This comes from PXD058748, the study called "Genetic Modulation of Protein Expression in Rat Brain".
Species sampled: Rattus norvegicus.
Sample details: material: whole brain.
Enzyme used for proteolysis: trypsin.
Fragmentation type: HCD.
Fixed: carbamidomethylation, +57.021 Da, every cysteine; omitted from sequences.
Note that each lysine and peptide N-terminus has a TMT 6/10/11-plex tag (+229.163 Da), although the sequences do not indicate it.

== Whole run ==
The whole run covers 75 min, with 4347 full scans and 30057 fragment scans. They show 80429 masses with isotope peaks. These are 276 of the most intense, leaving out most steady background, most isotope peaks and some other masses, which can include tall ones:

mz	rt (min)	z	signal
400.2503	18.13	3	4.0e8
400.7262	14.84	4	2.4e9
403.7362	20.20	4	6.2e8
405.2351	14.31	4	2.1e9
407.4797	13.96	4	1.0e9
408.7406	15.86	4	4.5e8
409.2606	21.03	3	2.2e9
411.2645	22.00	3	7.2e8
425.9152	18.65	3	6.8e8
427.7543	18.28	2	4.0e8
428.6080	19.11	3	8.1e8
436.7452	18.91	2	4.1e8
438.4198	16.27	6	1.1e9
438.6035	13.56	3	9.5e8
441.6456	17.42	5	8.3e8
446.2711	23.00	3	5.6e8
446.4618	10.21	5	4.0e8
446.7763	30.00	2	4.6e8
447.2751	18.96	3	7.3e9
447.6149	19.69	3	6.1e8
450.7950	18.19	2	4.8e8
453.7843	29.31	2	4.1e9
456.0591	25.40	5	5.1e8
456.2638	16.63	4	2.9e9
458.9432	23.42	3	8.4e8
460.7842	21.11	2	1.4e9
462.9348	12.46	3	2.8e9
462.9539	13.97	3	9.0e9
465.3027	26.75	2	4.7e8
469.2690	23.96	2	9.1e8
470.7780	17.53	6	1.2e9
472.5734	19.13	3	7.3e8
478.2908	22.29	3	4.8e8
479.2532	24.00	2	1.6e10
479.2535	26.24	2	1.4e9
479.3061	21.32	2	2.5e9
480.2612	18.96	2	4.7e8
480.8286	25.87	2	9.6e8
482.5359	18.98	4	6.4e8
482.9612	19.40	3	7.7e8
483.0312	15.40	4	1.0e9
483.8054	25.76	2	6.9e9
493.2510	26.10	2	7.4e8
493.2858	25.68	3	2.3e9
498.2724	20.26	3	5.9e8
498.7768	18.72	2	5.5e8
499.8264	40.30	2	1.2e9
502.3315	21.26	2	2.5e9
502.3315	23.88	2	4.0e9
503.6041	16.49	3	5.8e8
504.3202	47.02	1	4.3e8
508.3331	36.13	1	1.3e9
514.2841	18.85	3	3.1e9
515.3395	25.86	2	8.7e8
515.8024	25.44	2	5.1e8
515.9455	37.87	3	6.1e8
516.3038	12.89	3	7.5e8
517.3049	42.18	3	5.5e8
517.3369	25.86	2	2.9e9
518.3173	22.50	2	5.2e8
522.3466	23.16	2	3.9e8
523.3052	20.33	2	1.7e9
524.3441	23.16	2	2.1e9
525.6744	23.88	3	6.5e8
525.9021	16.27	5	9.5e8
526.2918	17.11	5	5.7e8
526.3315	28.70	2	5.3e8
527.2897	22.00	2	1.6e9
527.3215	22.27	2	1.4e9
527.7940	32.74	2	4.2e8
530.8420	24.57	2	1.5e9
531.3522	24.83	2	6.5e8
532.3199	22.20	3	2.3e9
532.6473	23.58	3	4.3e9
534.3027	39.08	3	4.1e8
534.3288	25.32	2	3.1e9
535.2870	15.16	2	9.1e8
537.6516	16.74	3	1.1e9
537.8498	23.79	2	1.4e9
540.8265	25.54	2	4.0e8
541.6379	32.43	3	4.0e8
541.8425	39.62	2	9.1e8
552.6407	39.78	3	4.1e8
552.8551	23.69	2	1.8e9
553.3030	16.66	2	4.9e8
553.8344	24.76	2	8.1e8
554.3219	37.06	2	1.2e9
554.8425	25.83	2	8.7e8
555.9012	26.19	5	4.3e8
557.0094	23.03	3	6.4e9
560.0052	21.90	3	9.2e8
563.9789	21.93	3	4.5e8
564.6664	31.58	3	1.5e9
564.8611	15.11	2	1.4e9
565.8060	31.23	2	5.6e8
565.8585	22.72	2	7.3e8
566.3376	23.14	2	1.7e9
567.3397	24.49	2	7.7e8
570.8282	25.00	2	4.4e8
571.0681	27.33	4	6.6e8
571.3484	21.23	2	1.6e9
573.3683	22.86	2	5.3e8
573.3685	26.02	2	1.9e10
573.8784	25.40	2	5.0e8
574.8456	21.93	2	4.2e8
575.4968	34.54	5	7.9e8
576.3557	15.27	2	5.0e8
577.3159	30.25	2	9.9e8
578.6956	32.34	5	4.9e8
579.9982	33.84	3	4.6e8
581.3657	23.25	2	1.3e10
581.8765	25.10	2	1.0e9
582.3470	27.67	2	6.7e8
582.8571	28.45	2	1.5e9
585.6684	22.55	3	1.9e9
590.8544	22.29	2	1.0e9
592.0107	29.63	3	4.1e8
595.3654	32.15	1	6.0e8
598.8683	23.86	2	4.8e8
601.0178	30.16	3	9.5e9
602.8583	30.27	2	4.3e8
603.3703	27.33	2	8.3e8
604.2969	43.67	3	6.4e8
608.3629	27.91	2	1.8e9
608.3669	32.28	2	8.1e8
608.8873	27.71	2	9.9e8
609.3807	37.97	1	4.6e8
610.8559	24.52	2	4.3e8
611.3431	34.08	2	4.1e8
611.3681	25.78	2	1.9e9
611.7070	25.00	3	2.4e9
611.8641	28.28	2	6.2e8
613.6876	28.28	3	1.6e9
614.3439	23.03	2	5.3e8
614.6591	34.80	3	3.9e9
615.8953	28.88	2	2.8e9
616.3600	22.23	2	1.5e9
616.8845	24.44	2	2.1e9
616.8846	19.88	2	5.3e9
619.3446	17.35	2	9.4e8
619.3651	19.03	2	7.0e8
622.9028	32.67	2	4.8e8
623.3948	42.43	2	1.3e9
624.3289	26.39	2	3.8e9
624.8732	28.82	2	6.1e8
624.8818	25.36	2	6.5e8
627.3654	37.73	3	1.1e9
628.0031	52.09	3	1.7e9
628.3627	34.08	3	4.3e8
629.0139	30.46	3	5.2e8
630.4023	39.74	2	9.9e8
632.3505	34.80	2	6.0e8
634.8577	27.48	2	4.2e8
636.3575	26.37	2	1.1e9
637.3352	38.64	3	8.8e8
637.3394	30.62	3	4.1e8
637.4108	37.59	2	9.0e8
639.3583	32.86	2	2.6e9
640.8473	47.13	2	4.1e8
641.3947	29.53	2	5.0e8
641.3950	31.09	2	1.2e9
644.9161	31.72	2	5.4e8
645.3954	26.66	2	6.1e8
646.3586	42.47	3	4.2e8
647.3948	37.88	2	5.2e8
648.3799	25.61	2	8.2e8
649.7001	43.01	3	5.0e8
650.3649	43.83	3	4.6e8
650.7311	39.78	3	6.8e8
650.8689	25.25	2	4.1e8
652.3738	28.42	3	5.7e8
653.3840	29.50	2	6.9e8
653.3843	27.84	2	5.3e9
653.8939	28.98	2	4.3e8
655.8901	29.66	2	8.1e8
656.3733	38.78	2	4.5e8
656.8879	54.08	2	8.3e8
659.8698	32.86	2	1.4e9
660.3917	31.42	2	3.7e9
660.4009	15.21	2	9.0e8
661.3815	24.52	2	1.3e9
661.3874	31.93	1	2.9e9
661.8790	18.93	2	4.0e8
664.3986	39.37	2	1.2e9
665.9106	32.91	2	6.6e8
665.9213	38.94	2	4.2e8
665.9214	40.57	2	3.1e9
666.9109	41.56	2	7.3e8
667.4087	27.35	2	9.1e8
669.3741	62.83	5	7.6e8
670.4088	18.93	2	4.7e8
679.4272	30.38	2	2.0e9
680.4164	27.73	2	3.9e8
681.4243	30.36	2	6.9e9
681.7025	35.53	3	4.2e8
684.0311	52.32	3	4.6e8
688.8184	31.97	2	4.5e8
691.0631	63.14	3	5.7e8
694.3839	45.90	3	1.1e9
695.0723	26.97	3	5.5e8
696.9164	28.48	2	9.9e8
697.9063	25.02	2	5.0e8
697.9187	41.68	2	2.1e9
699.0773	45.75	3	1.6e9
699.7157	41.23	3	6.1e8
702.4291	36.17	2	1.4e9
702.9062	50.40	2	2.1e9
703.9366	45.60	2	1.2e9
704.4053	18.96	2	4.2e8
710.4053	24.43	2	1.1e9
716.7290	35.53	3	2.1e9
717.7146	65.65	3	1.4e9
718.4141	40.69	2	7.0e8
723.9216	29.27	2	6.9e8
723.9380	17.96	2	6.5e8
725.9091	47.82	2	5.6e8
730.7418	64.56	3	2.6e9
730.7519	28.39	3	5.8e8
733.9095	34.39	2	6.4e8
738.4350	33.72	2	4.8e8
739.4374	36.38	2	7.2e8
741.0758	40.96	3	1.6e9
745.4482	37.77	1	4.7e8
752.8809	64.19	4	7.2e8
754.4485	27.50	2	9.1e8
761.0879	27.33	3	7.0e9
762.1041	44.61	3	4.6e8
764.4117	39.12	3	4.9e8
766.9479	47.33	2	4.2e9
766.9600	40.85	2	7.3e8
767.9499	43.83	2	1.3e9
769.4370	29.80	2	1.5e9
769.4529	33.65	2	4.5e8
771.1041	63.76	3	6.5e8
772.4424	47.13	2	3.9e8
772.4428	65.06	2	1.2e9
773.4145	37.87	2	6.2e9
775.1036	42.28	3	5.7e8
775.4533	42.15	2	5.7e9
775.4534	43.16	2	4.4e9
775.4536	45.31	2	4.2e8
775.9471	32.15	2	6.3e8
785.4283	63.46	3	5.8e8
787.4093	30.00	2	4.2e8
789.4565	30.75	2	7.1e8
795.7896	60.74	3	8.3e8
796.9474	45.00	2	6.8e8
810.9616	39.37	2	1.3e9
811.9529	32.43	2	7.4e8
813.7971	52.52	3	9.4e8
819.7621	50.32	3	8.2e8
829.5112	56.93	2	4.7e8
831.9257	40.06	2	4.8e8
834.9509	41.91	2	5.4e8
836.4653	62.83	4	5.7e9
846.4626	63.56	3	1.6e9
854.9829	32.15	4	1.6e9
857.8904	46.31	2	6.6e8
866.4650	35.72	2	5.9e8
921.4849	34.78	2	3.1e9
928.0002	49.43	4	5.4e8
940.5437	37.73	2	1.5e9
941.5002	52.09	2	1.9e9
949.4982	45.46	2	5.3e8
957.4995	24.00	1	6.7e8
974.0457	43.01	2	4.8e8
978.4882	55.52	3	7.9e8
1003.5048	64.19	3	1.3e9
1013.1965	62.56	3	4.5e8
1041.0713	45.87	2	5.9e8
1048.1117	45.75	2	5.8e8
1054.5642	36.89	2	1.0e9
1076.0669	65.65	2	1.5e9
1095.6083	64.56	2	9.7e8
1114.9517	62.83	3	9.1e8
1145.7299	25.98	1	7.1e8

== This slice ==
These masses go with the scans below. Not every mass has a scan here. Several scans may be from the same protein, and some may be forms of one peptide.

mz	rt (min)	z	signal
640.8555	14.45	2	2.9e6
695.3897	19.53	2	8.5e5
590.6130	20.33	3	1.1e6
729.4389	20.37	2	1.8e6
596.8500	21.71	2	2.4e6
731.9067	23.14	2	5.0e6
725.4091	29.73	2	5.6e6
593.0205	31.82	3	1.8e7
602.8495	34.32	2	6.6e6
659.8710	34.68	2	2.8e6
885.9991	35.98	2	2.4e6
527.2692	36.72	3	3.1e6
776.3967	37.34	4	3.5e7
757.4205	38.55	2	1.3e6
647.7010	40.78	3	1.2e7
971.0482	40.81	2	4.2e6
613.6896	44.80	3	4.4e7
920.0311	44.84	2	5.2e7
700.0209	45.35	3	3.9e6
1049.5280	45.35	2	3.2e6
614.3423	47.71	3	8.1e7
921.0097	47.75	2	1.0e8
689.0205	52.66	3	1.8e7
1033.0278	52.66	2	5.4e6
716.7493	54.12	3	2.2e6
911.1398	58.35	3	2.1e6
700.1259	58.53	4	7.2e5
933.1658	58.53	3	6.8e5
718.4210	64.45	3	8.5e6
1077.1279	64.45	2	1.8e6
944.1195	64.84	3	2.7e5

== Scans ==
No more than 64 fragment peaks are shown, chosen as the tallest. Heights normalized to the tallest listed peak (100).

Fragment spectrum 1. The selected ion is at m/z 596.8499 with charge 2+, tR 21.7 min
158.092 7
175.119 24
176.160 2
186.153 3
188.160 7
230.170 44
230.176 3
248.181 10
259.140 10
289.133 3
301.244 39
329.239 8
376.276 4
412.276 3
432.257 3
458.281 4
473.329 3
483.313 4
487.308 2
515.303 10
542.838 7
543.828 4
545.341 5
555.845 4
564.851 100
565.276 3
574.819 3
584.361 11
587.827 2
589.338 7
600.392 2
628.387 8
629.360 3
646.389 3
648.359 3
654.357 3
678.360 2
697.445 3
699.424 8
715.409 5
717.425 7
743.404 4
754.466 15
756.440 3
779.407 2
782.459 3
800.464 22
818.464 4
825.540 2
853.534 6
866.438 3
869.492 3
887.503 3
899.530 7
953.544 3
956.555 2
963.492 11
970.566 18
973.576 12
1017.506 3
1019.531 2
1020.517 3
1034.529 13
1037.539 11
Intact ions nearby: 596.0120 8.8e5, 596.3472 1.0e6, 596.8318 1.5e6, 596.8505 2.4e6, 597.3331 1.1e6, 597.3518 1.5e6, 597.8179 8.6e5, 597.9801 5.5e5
Shortlist:
1. VM(ox)ATIGVTR (confidence 99%)
Protein: Protein phosphatase 1H (Ppm1h, Q5M821) (or a close relative)
Peak annotations:
158.092,y1-NH3
175.119,y1
230.170,cleaved tag
259.140,y2-NH3
301.244,a1
329.239,b1
412.276,b2-CH4SO
432.257,y4
483.313,b3-CH4SO
545.341,y5
564.851,prec-CH4SO++
584.361,b4-CH4SO
629.360,y6-NH3
646.389,y6
648.359,b4
697.445,b5-CH4SO
717.425,y7
754.466,b6-CH4SO
800.464,y8-CH4SO
818.464,b6
853.534,b7-CH4SO
899.530,b7-H2O

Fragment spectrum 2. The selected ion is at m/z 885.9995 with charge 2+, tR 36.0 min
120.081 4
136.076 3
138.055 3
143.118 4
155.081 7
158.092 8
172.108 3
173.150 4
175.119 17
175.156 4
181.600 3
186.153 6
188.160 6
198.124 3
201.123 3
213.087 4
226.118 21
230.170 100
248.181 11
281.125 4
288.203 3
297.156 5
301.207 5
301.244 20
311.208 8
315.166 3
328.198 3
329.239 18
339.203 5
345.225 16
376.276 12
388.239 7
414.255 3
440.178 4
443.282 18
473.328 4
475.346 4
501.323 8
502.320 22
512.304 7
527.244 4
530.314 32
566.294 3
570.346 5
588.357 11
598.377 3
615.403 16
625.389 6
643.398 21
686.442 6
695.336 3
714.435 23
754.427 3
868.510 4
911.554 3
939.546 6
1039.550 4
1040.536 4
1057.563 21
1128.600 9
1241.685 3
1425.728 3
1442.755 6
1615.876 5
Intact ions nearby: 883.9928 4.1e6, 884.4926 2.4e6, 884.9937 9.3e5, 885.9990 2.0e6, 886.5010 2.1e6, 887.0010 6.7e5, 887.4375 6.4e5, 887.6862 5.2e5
Shortlist:
1. VNSLAPGAISGTEGLR (confidence 99%)
Protein: Peroxisomal 2,4-dienoyl-CoA reductase [(3E)-enoyl-CoA-producing] (Decr2, Q9Z2M4)
Peak annotations:
155.081,int PG
158.092,y1-NH3
175.119,y1
201.123,int SL
226.118,int APG
230.170,cleaved tag
288.203,y2
297.156,int APGA
301.244,a1
315.166,int NSL
328.198,y3-NH3
329.239,b1
339.203,int LAPG
345.225,y3
443.282,b2
502.320,a3
512.304,b3-H2O
530.314,b3
615.403,a4
625.389,b4-H2O
643.398,b4
686.442,a5
714.435,b5
868.510,b7
911.554,a8
939.546,b8
1039.550,y11-H2O
1040.536,y11-NH3
1057.563,y11
1128.600,y12
1241.685,y13
1425.728,y15-NH3
1442.755,y15

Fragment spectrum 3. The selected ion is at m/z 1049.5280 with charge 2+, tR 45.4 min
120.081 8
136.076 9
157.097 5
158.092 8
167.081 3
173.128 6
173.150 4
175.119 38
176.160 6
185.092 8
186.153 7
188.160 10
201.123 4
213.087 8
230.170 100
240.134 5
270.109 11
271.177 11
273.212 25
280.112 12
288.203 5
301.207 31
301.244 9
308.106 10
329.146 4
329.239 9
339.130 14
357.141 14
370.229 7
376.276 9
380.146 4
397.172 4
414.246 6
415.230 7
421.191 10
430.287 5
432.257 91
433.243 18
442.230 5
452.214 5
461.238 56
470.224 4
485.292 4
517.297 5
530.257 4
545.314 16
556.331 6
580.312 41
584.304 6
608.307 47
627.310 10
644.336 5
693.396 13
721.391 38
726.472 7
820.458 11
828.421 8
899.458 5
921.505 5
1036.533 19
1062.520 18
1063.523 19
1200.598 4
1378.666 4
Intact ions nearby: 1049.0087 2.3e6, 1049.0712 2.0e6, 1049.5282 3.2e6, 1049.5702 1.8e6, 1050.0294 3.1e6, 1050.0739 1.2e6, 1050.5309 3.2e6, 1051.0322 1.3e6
Shortlist:
1. ACFLVTDYAPSPDGSIR (confidence 99%)
Protein: Voltage-gated potassium channel KCNC3 (Kcnc3, Q01956)
Peak annotations:
120.081,Imm-F
136.076,Imm-Y
157.097,int PS-CO
158.092,y1-NH3
167.081,int PS-H2O
173.128,int VT-CO
175.119,y1
185.092,int PS
201.123,int VT
213.087,int PD
230.170,cleaved tag
270.109,int PDG
271.177,y2-NH3
273.212,a1
280.112,int CF-CO
288.203,y2
301.207,b1
308.106,int CF
357.141,int SPDG
380.146,int TDY
397.172,int PSPD
414.246,y4-H2O
415.230,y4-NH3
421.191,int CFL
432.257,y4
433.243,a2
461.238,b2
470.224,int PDGSI
530.257,y5-NH3
580.312,a3
608.307,b3
627.310,y6-NH3
644.336,y6
693.396,a4
721.391,b4
820.458,b5
828.421,y8
899.458,y9
921.505,b6
1036.533,b7
1062.520,y10
1063.523,y10 iso1

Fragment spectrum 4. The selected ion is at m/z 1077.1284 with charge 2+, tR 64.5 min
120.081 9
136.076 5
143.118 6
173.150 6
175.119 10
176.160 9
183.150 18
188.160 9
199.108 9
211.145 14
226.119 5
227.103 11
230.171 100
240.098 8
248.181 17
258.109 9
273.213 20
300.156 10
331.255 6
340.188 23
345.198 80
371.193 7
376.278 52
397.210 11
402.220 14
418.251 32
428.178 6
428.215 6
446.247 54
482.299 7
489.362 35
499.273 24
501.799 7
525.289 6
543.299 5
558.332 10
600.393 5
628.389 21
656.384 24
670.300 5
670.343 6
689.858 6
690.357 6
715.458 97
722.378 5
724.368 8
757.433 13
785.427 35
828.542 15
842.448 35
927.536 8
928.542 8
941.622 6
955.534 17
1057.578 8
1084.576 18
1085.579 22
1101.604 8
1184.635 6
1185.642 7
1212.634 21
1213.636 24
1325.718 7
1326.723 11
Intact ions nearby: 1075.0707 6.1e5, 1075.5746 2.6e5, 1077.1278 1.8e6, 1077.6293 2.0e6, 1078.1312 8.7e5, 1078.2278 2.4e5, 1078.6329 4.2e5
Shortlist:
1. DTPLEGLEQLLPELK (confidence 99%)
Protein: Transmembrane protein 143 (Tmem143, D3ZSD8)
Peak annotations:
183.150,int PL-CO
199.108,int TP
211.145,int PL
227.103,int PE
230.171,cleaved tag
240.098,int EQ-H2O
258.109,int EQ
300.156,int LEG
340.188,int PLE
345.198,b1
371.193,int LEQ
376.278,y1
397.210,int PLEG
418.251,a2
428.215,int GLEQ
446.247,b2
489.362,y2
525.289,b3-H2O
543.299,b3
600.393,y3-H2O
628.389,a4
656.384,b4
715.458,y4
757.433,a5
785.427,b5
828.542,y5
842.448,b6
927.536,a7
928.542,a7 iso1
941.622,y6
955.534,b7
1084.576,b8
1085.579,b8 iso1
1184.635,a9
1185.642,a9 iso1
1212.634,b9
1213.636,b9 iso1
1325.718,b10
1326.723,b10 iso1

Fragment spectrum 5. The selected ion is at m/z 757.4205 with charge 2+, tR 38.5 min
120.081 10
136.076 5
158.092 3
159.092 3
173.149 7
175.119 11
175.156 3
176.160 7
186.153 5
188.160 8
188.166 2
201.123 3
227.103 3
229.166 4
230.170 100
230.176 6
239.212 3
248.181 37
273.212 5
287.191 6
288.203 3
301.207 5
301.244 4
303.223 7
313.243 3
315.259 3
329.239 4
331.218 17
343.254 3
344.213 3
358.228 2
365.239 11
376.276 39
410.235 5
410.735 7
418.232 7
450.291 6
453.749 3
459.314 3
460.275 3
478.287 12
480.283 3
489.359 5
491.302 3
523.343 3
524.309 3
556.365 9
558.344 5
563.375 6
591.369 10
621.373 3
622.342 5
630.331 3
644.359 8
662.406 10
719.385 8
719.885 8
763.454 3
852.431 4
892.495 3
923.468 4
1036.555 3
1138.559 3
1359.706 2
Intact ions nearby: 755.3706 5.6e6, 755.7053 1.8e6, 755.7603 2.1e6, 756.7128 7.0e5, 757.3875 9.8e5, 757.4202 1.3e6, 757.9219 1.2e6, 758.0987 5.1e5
Shortlist:
1. TFLATEMDK (confidence 99%)
Protein: UDP-glucose glycoprotein glucosyltransferase 2 (ENSRNOG00000063112, A0A8I6AAP2)
Peak annotations:
120.081,Imm-F
230.170,cleaved tag
303.223,a1
331.218,b1
376.276,y1
450.291,a2
460.275,b2-H2O
478.287,b2
491.302,y2
563.375,a3
591.369,b3
622.342,y3
662.406,b4
763.454,b5
852.431,y5
892.495,b6
923.468,y6
1036.555,y7
1138.559,b8

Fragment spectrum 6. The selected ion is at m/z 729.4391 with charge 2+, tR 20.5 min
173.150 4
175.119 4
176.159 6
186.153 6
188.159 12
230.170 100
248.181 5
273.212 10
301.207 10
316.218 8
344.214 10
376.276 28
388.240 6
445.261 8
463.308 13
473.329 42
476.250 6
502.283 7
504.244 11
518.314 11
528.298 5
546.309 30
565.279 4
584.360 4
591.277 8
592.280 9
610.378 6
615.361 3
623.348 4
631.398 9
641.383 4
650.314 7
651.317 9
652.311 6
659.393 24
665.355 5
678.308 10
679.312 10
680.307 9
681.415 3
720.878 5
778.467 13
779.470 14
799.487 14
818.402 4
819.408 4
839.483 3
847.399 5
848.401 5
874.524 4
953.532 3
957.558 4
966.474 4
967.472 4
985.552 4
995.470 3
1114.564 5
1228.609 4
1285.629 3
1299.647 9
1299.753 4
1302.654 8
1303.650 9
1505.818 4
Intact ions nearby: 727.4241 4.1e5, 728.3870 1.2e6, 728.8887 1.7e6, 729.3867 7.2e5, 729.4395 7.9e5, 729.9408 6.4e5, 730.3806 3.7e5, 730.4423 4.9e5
Shortlist:
1. ASGTLPTQPK (confidence 99%)
Protein: Eukaryotic translation initiation factor 4E nuclear import factor 1 (Eif4enif1, A0A8I6A9M0)
Peak annotations:
230.170,cleaved tag
273.212,a1
301.207,b1
376.276,y1
388.240,b2
445.261,b3
473.329,y2
518.314,a4
528.298,b4-H2O
546.309,b4
584.360,y3-NH3
631.398,a5
641.383,b5-H2O
659.393,b5
799.487,y5
839.483,b7-H2O
957.558,a8
985.552,b8
Further peaks fit a co-eluting peptide: NCSSPAFSK, charge 2, m/z 728.39; its peaks: y2 463.308, b2 504.244, b3 591.277, y3 610.378, b4 678.308, y4 681.415, y5 778.467

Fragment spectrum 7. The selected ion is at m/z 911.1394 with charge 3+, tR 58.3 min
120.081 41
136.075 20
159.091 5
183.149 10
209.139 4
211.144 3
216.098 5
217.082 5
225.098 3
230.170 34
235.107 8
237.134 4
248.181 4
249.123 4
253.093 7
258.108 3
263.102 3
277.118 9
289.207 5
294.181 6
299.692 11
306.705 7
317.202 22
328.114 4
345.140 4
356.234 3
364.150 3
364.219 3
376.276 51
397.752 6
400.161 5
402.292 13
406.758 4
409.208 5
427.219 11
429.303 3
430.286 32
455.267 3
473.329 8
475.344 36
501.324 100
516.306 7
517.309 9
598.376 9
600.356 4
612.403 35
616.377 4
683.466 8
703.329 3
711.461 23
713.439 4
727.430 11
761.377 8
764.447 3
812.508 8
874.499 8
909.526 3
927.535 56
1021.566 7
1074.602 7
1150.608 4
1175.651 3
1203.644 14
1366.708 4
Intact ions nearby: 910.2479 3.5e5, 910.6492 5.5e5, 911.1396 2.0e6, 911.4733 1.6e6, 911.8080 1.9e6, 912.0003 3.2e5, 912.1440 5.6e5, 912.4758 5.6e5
Shortlist:
1. SIAPITDFEYSQEFFDHVK (confidence 99%)
Protein: Guanine nucleotide-binding protein G(olf) subunit alpha (Gnal, P38406)
Peak annotations:
120.081,Imm-F
136.075,Imm-Y
183.149,int PI-CO
209.139,int HV-CO
211.144,int PI
216.098,int SQ
217.082,int TD
225.098,int DH-CO
230.170,cleaved tag
235.107,int DF-CO
237.134,int HV
249.123,int FE-CO
253.093,int DH
258.108,int QE
263.102,int DF
277.118,int FE
289.207,a1
306.705,y3++
317.202,b1
345.140,int SQE
364.150,int TDF
364.219,y4++
376.276,y1
400.161,int FDH
402.292,a2
427.219,int PITD
430.286,b2
473.329,a3
475.344,y2
501.324,b3
598.376,b4
612.403,y3
683.466,a5
703.329,int PITDFE
711.461,b5
727.430,y4
812.508,b6
874.499,y5
909.526,b7-H2O
927.535,b7
1021.566,y6
1074.602,b8
1150.608,y7
1175.651,a9
1203.644,b9
1366.708,b10

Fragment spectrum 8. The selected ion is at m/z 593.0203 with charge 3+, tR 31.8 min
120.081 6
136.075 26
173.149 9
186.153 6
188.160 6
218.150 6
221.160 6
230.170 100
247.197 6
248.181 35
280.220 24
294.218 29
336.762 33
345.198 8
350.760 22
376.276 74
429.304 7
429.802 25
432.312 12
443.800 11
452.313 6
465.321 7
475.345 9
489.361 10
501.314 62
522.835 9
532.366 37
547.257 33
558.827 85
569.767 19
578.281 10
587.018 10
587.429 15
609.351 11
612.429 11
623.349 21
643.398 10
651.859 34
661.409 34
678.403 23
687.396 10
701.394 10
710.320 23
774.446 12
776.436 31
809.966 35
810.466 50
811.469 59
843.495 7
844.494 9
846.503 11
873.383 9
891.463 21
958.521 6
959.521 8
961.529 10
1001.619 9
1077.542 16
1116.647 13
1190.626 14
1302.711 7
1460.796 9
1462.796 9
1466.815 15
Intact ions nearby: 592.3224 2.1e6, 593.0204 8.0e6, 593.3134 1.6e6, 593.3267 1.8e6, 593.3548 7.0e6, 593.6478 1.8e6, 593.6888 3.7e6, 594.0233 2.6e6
Shortlist:
1. KLWDDEGVK (confidence 99%)
Protein: Guanine nucleotide-binding protein G(olf) subunit alpha (Gnal, P38406)
Peak annotations:
230.170,cleaved tag
294.218,b1++
350.760,b2++
376.276,y1
443.800,b3++
475.345,y2
501.314,b4++
532.366,y3
558.827,b5++
587.018,prec-H2O+++
587.429,b1
623.349,b6++
643.398,y4-H2O
651.859,b7++
661.409,y4
701.394,b8++
776.436,y5
891.463,y6
1001.619,b4
1077.542,y7
1116.647,b5
1190.626,y8
1302.711,b7

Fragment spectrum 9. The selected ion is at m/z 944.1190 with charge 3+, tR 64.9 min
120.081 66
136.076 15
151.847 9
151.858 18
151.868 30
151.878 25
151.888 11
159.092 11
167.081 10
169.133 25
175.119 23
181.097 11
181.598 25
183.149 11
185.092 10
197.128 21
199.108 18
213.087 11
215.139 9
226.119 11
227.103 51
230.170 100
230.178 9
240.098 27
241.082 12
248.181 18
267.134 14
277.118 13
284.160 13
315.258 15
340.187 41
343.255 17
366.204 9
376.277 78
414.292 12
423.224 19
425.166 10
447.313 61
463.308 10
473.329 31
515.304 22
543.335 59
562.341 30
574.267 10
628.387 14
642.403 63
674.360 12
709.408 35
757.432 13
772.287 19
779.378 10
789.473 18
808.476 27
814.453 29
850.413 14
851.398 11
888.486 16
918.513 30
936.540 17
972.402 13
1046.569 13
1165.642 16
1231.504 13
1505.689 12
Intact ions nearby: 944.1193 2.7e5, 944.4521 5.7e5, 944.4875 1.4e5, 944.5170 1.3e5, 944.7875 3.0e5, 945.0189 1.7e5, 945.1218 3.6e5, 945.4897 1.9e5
Shortlist:
1. LAEVFEQEIDPVMQSLGYCCGR (confidence 99%)
Protein: Histone lysine acetyltransferase CREBBP (Crebbp, Q6JHU9)
Peak annotations:
120.081,Imm-F
136.076,Imm-Y
175.119,y1
230.170,cleaved tag
315.258,a1
343.255,b1
414.292,b2
543.335,b3
642.403,b4
772.287,y6
789.473,b5
918.513,b6
972.402,y8
1046.569,b7
1231.504,y10

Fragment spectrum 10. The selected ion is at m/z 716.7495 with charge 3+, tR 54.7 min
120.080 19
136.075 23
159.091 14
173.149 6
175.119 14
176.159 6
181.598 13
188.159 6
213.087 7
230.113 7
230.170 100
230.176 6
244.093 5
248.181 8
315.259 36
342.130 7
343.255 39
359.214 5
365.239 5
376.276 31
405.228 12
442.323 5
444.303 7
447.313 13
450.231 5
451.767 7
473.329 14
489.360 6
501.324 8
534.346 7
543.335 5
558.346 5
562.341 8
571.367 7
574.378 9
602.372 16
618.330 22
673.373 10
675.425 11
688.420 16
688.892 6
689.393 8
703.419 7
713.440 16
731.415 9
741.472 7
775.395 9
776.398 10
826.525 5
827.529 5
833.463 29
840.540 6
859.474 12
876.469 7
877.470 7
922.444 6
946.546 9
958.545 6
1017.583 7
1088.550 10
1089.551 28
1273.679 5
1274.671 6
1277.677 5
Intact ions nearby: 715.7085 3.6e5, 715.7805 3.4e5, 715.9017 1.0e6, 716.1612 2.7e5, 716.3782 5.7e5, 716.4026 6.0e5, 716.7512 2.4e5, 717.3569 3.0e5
Shortlist:
1. IVEFDLAQQTVIDAK (confidence 99%)
Protein: Neurexophilin-1 (Nxph1, Q63366)
Peak annotations:
120.080,Imm-F
230.170,cleaved tag
315.259,a1
343.255,b1
376.276,y1
442.323,b2
447.313,y2
562.341,y3
571.367,b3
675.425,y4
833.463,b5
946.546,b6
1017.583,b7

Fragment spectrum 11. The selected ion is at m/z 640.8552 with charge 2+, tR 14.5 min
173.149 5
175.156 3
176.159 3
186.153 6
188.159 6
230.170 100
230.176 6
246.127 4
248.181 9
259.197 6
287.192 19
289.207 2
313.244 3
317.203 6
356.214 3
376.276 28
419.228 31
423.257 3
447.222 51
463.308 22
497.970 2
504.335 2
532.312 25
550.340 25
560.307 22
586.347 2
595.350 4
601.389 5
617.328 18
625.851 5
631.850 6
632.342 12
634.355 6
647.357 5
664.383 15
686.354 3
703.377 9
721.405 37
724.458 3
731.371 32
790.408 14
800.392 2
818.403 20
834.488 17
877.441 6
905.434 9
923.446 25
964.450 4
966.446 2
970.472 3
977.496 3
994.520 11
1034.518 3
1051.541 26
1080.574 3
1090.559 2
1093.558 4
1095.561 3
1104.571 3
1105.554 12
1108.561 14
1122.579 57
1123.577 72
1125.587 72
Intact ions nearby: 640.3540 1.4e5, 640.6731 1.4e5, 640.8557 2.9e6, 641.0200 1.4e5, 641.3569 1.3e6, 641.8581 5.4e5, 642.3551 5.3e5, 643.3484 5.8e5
Shortlist:
1. GCLGNSSK (confidence 99%)
Protein: Guanine nucleotide-binding protein G(olf) subunit alpha (Gnal, P38406)
Peak annotations:
230.170,cleaved tag
259.197,a1
287.192,b1
376.276,y1
419.228,a2
447.222,b2
463.308,y2
532.312,a3
550.340,y3
560.307,b3
617.328,b4
631.850,prec-H2O++
632.342,prec-NH3++
647.357,y4-NH3
664.383,y4
703.377,a5
721.405,y5
731.371,b5
790.408,a6
800.392,b6-H2O
818.403,b6
834.488,y6
877.441,a7
905.434,b7
977.496,y7-NH3
994.520,y7

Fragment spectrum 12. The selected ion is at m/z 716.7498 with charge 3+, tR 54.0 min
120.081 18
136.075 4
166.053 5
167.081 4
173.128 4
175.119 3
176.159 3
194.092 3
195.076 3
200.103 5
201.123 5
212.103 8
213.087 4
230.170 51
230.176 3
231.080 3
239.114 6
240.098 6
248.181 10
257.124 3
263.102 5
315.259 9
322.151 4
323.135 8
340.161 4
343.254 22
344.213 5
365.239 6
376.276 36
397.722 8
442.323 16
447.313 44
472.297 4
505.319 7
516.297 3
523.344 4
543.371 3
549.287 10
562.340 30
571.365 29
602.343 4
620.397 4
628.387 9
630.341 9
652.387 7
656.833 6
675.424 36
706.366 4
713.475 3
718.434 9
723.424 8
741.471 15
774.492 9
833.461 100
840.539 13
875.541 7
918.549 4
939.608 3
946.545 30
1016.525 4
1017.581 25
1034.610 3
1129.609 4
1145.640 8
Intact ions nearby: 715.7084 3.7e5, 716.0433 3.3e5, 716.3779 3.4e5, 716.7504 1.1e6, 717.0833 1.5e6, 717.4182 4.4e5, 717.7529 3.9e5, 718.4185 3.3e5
Same precursor as scan 10. Shared peaks include scan 10's b3, b5, b6, b7, y1, y2, y3 and y4.
Shortlist:
1. IVEFDLAQQTVIDAK (confidence 99%)
Protein: Neurexophilin-1 (Nxph1, Q63366)
Peak annotations:
120.081,Imm-F
173.128,int TV-CO
200.103,int AQ
201.123,int TV
230.170,cleaved tag
257.124,int QQ
263.102,int FD
315.259,a1
343.254,b1
376.276,y1
442.323,b2
447.313,y2
543.371,a3
562.340,y3
571.365,b3
675.424,y4
718.434,b4
774.492,y5
833.461,b5
875.541,y6
918.549,a6
946.545,b6
1017.581,b7
1145.640,b8

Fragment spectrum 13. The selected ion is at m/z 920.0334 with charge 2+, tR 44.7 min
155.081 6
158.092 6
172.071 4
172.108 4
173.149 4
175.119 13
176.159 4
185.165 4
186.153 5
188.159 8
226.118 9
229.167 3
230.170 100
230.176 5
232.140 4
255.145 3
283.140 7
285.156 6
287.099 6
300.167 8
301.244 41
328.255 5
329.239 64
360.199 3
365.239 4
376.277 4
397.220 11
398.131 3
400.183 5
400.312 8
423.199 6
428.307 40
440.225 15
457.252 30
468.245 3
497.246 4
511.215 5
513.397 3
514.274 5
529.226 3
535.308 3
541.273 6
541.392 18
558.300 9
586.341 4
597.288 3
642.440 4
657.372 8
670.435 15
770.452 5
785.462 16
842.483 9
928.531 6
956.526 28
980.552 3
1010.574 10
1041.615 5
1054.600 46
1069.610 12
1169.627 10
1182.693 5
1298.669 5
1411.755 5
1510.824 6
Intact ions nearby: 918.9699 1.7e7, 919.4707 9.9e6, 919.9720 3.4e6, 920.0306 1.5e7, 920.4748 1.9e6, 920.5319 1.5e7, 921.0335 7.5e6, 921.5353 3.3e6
Shortlist:
1. VVLEDGNLLVTPGAGR (confidence 99%)
Protein: Dihydropyrimidinase-related protein 4 (Dpysl4, Q62951)
Peak annotations:
155.081,int PG
158.092,y1-NH3
172.071,int GN
175.119,y1
226.118,int PGA
230.170,cleaved tag
232.140,y2
283.140,int PGAG
285.156,int GNL
287.099,int DGN
301.244,a1
329.239,b1
360.199,y4
400.183,int DGNL
400.312,a2
428.307,b2
440.225,y5-NH3
457.252,y5
513.397,a3
541.273,y6-NH3
541.392,b3
558.300,y6
642.440,a4
657.372,y7
670.435,b4
770.452,y8
785.462,b5
842.483,b6
928.531,a7
956.526,b7
980.552,y10-NH3
1041.615,a8
1054.600,y11
1069.610,b8
1169.627,y12
1182.693,b9
1298.669,y13
1411.755,y14
1510.824,y15

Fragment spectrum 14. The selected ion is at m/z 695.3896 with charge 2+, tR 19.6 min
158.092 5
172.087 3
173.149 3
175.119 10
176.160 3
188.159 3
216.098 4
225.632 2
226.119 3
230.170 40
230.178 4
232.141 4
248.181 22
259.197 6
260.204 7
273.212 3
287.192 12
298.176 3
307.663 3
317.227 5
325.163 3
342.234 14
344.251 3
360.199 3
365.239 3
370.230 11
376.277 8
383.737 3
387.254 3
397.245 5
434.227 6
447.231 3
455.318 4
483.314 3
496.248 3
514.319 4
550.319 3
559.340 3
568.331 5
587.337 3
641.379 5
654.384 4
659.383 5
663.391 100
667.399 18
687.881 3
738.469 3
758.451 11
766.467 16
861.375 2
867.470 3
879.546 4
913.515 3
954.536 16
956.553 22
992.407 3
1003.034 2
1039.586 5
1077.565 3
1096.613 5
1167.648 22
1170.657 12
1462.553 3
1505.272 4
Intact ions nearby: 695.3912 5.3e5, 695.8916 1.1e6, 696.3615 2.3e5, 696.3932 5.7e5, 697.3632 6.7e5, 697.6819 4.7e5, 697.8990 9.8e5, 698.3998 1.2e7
Shortlist:
1. GM(ox)PTVVISQGR (confidence 99%)
Protein: Dihydropyrimidinase-related protein 4 (Dpysl4, Q62951)
Peak annotations:
158.092,y1-NH3
175.119,y1
230.170,cleaved tag
232.141,y2
259.197,a1
287.192,b1
360.199,y3
370.230,b2-CH4SO
434.227,b2
447.231,y4
568.331,b4-CH4SO
641.379,y6-H2O
659.383,y6
663.391,prec-CH4SO++
667.399,b5-CH4SO
758.451,y7
766.467,b6-CH4SO
879.546,b7-CH4SO
956.553,y9
1039.586,y10-CH4SO

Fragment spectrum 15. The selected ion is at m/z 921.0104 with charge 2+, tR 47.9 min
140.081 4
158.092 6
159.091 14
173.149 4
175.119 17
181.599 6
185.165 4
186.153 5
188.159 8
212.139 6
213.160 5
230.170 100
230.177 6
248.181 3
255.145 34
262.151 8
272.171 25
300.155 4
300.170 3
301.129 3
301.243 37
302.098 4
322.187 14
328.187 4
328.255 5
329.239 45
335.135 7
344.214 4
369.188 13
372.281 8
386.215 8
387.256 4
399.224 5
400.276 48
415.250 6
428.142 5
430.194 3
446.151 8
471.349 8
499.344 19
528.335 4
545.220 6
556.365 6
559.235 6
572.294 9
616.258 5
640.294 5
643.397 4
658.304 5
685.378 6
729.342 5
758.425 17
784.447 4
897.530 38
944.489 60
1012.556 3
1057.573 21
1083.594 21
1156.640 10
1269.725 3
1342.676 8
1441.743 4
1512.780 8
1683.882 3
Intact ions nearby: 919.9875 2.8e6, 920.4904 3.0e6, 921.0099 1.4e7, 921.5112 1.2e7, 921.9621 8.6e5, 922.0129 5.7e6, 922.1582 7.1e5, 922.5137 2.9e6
Shortlist:
1. VAVGSDADLVIWNPR (confidence 99%)
Protein: Dihydropyrimidinase-related protein 4 (Dpysl4, Q62951)
Peak annotations:
158.092,y1-NH3
159.091,Imm-W
175.119,y1
185.165,int LV-CO
213.160,int LV
230.170,cleaved tag
255.145,y2-NH3
272.171,y2
300.155,int ADL
300.170,int IW
301.129,int WN
301.243,a1
302.098,int DAD
328.187,int DLV
329.239,b1
369.188,y3-NH3
372.281,a2
386.215,y3
399.224,int ADLV
400.276,b2
471.349,a3
499.344,b3
556.365,b4
572.294,y4
643.397,b5
685.378,y5
758.425,b6
784.447,y6
897.530,y7
944.489,b8
1012.556,y8
1057.573,b9
1083.594,y9
1156.640,b10
1269.725,b11
1342.676,y12
1441.743,y13
1512.780,y14

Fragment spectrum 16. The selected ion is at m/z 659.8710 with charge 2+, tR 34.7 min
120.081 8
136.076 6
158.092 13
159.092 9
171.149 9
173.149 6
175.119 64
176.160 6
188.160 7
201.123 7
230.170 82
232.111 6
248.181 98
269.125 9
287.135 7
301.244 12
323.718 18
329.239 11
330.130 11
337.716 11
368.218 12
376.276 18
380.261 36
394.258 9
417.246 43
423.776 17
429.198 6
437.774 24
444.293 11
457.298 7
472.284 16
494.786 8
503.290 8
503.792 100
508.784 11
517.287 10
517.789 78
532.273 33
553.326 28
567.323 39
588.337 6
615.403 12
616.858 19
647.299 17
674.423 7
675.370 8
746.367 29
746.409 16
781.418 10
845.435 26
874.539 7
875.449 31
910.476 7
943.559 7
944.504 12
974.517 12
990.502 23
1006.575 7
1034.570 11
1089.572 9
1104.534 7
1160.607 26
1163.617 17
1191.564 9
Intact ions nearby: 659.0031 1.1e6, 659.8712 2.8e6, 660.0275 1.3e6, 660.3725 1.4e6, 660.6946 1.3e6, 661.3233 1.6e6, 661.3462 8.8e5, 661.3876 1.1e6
Shortlist:
1. VGAMSAEVLGR (confidence 99%)
Protein: von Willebrand factor A domain containing 5B2 (Vwa5b2, D4A7U5)
Peak annotations:
158.092,y1-NH3
175.119,y1
230.170,cleaved tag
301.244,a1
329.239,b1
444.293,y4
457.298,b3
588.337,b4
675.370,b5
746.409,b6
875.449,b7
974.517,b8
990.502,y10

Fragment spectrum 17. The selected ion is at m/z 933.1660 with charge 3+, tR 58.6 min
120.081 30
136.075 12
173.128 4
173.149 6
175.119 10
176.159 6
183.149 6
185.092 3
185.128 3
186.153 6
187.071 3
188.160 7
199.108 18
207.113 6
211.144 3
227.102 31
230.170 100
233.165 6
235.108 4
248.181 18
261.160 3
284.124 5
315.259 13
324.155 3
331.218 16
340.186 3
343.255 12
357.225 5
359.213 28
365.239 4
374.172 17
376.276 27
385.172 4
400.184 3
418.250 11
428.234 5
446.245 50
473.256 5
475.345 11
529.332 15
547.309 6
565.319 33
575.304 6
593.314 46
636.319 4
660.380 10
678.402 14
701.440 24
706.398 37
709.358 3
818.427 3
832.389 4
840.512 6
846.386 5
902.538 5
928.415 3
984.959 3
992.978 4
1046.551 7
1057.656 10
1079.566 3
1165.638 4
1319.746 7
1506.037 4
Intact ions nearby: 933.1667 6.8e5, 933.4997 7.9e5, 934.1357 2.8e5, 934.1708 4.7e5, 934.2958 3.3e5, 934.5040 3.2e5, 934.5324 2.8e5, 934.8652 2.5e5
Shortlist:
1. ESFLPEFINGDFDSIRPEVK (confidence 99%)
Protein: Thiamine pyrophosphokinase (Tpk1, A0A9K3Y7A3)
Peak annotations:
120.081,Imm-F
183.149,int LP-CO
199.108,int PE-CO
207.113,int SF-CO
211.144,int LP
227.102,int PE
230.170,cleaved tag
233.165,int FL-CO
235.108,int SF
261.160,int FL
331.218,a1
340.186,int LPE
357.225,int SIR
359.213,b1
374.172,int PEF
376.276,y1
400.184,int INGD
418.250,a2
428.234,b2-H2O
446.245,b2
475.345,y2
529.332,y7++
565.319,a3
575.304,b3-H2O
593.314,b3
660.380,y9++
678.402,a4
701.440,y4
706.398,b4
840.512,y5-NH3
1046.551,y16++
1057.656,y7
1079.566,b7
1319.746,y9

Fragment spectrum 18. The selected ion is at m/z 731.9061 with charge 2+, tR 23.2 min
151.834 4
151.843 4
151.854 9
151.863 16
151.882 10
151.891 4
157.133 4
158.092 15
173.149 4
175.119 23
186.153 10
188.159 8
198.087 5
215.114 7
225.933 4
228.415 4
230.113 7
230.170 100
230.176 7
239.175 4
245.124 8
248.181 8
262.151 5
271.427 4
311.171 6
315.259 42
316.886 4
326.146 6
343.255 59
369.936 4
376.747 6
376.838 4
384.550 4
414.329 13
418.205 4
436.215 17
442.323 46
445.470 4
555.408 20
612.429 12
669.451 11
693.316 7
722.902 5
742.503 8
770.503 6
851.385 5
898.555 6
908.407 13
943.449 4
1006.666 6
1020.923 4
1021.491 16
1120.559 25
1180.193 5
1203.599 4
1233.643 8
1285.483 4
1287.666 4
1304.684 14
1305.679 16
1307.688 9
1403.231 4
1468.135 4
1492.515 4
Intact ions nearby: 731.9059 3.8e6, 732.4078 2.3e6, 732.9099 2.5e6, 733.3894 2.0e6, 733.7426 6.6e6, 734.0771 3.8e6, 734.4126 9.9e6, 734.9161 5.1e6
Shortlist:
1. LVIGGTQESSSR (confidence 99%)
Protein: RGD1309543 protein (Ppp1r18, G3V629)
Peak annotations:
158.092,y1-NH3
175.119,y1
230.113,int TQ
230.170,cleaved tag
245.124,y2-NH3
262.151,y2
315.259,a1
343.255,b1
414.329,a2
418.205,y4-H2O
436.215,y4
442.323,b2
555.408,b3
612.429,b4
669.451,b5
693.316,y6
722.902,prec-H2O++
742.503,a6
770.503,b6
851.385,y8
898.555,b7
908.407,y9
1021.491,y10
1120.559,y11

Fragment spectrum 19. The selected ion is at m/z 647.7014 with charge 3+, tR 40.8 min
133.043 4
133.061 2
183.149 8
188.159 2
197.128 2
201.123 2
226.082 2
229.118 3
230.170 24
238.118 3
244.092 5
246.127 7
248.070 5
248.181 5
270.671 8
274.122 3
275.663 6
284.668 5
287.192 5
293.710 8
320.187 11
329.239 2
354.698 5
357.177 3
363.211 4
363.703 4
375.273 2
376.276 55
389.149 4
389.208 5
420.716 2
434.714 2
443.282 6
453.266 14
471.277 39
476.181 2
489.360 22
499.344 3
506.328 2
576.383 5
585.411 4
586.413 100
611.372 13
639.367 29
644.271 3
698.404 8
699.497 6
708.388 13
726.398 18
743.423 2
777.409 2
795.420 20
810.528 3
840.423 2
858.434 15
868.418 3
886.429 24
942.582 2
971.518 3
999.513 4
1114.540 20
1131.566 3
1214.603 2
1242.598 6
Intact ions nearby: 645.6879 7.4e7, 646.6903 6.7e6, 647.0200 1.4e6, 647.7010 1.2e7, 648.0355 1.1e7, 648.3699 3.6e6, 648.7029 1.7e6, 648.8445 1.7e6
Shortlist:
1. GPSPASCIDQLPIK (confidence 99%)
Protein: Synaptotagmin-11 (Syt11, O08835)
Peak annotations:
133.043,Imm-C(cam)
201.123,int ID-CO
229.118,int ID
230.170,cleaved tag
244.092,int DQ
246.127,int CI-CO
248.070,int SC
274.122,int CI
287.192,b1
293.710,y3++
357.177,int IDQ
376.276,y1
389.149,int CID
443.282,a3
453.266,b3-H2O
471.277,b3
476.181,int SCID
489.360,y2
586.413,y3
611.372,a5
639.367,b5
644.271,int PASCID
698.404,a6
699.497,y4
708.388,b6-H2O
726.398,b6
810.528,y5-NH3
858.434,a7
868.418,b7-H2O
886.429,b7
942.582,y6
971.518,a8
999.513,b8
1114.540,b9
1214.603,a10
1242.598,b10

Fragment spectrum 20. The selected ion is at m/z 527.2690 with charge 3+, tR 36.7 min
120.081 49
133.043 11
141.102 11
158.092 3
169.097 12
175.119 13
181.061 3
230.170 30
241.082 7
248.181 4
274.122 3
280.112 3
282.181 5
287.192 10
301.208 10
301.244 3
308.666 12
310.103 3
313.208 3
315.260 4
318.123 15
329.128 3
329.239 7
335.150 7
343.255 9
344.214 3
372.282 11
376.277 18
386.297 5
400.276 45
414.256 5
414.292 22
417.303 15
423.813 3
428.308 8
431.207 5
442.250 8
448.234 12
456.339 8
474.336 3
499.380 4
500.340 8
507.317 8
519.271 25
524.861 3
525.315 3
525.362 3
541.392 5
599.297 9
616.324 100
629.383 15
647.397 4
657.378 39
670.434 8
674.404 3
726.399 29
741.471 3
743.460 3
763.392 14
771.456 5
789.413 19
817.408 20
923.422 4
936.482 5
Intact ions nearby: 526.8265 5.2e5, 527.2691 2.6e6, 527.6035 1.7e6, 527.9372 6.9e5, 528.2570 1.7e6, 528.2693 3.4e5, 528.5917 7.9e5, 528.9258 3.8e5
Shortlist:
1. GLQECFPAICR (confidence 99%)
Protein: WD repeat-containing protein 7 (Wdr7, Q9ERH3)
Peak annotations:
120.081,Imm-F
133.043,Imm-C(cam)
141.102,int PA-CO
158.092,y1-NH3
169.097,int PA
175.119,y1
230.170,cleaved tag
274.122,int IC
282.181,int PAI
287.192,b1
308.666,y5++
318.123,y2-NH3
335.150,y2
372.282,a2
400.276,b2
431.207,y3-NH3
448.234,y3
500.340,a3
519.271,y4
599.297,y5-NH3
616.324,y5
629.383,a4
657.378,b4
763.392,y6
789.413,a5
817.408,b5
923.422,y7

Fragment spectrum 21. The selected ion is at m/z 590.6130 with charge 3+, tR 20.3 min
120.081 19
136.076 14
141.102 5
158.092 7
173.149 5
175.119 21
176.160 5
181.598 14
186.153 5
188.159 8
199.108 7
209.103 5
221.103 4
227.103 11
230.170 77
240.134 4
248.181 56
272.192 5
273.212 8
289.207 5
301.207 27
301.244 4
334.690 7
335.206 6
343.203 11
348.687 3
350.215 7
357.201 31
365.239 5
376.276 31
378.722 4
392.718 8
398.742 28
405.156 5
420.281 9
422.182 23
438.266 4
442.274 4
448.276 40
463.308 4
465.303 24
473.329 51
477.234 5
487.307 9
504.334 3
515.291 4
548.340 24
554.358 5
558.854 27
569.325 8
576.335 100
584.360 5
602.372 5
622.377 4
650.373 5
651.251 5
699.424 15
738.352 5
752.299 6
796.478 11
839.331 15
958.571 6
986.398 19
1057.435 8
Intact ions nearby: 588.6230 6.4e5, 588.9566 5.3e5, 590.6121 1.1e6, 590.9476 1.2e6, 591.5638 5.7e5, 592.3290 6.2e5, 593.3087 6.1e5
Shortlist:
1. AFQHAFSTNDCSR (confidence 99%)
Protein: F-box/SPRY domain-containing protein 1 (Fbxo45, P0CH38)
Peak annotations:
120.081,Imm-F
158.092,y1-NH3
175.119,y1
209.103,int HA
230.170,cleaved tag
273.212,a1
301.207,b1
348.687,b4-NH3++
357.201,b4++
392.718,b5++
405.156,y3-NH3
420.281,a2
422.182,y3
448.276,b2
548.340,a3
576.335,b3
651.251,y5
752.299,y6
839.331,y7
986.398,y8
1057.435,y9

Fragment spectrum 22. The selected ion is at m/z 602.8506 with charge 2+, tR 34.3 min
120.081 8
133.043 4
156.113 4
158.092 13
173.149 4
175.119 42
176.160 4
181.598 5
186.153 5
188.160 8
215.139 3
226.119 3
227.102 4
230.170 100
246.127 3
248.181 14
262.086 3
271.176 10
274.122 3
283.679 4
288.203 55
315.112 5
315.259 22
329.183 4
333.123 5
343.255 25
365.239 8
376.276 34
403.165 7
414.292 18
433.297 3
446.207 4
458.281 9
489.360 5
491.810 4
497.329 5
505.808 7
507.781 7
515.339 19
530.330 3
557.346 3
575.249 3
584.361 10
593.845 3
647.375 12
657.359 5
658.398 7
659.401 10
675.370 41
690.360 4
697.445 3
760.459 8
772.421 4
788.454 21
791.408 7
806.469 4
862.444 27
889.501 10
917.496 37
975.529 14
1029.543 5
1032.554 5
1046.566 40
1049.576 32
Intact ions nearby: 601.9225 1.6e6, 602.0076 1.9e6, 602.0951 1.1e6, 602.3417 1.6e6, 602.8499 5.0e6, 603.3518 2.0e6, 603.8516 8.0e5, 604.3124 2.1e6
Shortlist:
1. IATCLELR (confidence 99%)
Protein: Axin interactor, dorsalization-associated protein (Aida, B1WBV1)
Peak annotations:
133.043,Imm-C(cam)
158.092,y1-NH3
175.119,y1
230.170,cleaved tag
246.127,int CL-CO
262.086,int TC
271.176,y2-NH3
274.122,int CL
288.203,y2
315.112,int ATC-H2O
315.259,a1
333.123,int ATC
343.255,b1
403.165,int CLE
414.292,b2
446.207,int ATCL
497.329,b3-H2O
515.339,b3
530.330,y4
593.845,prec-H2O++
647.375,a4
657.359,b4-H2O
675.370,b4
690.360,y5
760.459,a5
788.454,b5
791.408,y6
862.444,y7
889.501,a6
917.496,b6

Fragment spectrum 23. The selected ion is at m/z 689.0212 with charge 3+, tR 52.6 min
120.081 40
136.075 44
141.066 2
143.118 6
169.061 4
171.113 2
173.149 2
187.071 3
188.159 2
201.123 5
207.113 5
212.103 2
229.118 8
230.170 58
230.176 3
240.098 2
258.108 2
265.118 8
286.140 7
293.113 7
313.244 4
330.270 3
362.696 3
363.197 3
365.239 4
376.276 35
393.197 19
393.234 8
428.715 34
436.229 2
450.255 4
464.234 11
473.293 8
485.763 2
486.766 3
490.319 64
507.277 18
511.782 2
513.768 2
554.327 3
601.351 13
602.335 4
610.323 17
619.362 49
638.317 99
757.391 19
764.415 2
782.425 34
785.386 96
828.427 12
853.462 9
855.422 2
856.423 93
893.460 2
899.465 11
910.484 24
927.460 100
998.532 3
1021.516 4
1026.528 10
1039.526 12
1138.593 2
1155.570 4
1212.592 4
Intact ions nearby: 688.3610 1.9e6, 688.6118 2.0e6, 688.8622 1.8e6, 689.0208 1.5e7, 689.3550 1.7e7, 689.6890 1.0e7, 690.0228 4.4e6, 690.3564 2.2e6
Shortlist:
1. YGGMFAAVEGAYENK (confidence 99%)
Protein: Dihydropyrimidinase-related protein 1 (Crmp1, A0A8I6A2Y7)
Peak annotations:
120.081,Imm-F
136.075,Imm-Y
143.118,int AV-CO
169.061,int EG-H2O
171.113,int AV
187.071,int EG
201.123,int VE-CO
229.118,int VE
230.170,cleaved tag
240.098,int EGA-H2O
258.108,int EGA
265.118,int YE-CO
286.140,int VEG
293.113,int YE
365.239,a1
376.276,y1
393.234,b1
450.255,b2
473.293,y2-NH3
490.319,y2
507.277,b3
601.351,y3-H2O
602.335,y3-NH3
610.323,a4
619.362,y3
638.317,b4
757.391,a5
764.415,y4-H2O
782.425,y4
785.386,b5
828.427,a6
853.462,y5
856.423,b6
893.460,y6-NH3
899.465,a7
910.484,y6
927.460,b7
998.532,a8
1021.516,y7-H2O
1026.528,b8
1039.526,y7
1138.593,y8
1155.570,b9
1212.592,b10

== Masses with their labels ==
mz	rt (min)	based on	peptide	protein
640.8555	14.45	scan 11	GCLGNSSK	Gnal
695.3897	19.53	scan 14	GM(ox)PTVVISQGR	Dpysl4
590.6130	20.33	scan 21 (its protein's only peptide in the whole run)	AFQHAFSTNDCSR	Fbxo45 (rests on one peptide)
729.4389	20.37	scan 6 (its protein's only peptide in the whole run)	ASGTLPTQPK	Eif4enif1 (rests on one peptide)
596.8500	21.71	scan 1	VM(ox)ATIGVTR	Ppm1h (or a close relative)
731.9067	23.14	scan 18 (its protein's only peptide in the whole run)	LVIGGTQESSSR	Ppp1r18 (rests on one peptide)
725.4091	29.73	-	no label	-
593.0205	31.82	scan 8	KLWDDEGVK	Gnal
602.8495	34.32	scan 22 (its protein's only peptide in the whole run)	IATCLELR	Aida (rests on one peptide)
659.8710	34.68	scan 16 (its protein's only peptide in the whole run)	VGAMSAEVLGR	Vwa5b2 (rests on one peptide)
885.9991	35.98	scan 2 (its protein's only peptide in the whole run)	VNSLAPGAISGTEGLR	Decr2 (rests on one peptide)
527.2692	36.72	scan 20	GLQECFPAICR	Wdr7
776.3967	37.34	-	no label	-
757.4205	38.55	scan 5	TFLATEMDK	UDP-glucose glycoprotein glucosyltransferase 2 (A0A8I6AAP2)
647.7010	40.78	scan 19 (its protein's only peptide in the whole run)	GPSPASCIDQLPIK	Syt11 (rests on one peptide)
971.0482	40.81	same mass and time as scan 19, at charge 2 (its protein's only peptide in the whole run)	GPSPASCIDQLPIK	Syt11 (rests on one peptide)
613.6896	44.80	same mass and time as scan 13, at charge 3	VVLEDGNLLVTPGAGR	Dpysl4
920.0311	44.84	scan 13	VVLEDGNLLVTPGAGR	Dpysl4
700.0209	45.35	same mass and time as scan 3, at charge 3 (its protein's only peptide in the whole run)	ACFLVTDYAPSPDGSIR	Kcnc3 (rests on one peptide)
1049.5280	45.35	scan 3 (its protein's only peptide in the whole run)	ACFLVTDYAPSPDGSIR	Kcnc3 (rests on one peptide)
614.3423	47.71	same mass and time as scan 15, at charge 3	VAVGSDADLVIWNPR	Dpysl4
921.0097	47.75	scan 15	VAVGSDADLVIWNPR	Dpysl4
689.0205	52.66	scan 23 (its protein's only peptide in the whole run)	YGGMFAAVEGAYENK	Crmp1 (rests on one peptide)
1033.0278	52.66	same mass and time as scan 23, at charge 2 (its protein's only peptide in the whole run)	YGGMFAAVEGAYENK	Crmp1 (rests on one peptide)
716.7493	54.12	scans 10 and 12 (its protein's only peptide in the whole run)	IVEFDLAQQTVIDAK	Nxph1 (rests on one peptide)
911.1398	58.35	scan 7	SIAPITDFEYSQEFFDHVK	Gnal
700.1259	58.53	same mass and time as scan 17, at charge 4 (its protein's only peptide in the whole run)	ESFLPEFINGDFDSIRPEVK	Tpk1 (rests on one peptide)
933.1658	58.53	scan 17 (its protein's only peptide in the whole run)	ESFLPEFINGDFDSIRPEVK	Tpk1 (rests on one peptide)
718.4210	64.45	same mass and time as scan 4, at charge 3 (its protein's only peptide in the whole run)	DTPLEGLEQLLPELK	Tmem143 (rests on one peptide)
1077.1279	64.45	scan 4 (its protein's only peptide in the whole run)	DTPLEGLEQLLPELK	Tmem143 (rests on one peptide)
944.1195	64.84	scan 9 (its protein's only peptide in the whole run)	LAEVFEQEIDPVMQSLGYCCGR	Crebbp (rests on one peptide)

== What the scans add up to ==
- Scans 7, 8 and 11: 3 peptides of Guanine nucleotide-binding protein G(olf) subunit alpha (Gnal, P38406). These scans cover residues 2-9 and 120-147 of its 381 residues.
- Scans 13, 14 and 15: 3 peptides of Dihydropyrimidinase-related protein 4 (Dpysl4, Q62951). These scans cover residues 393-407 and 433-459 of its 564 residues.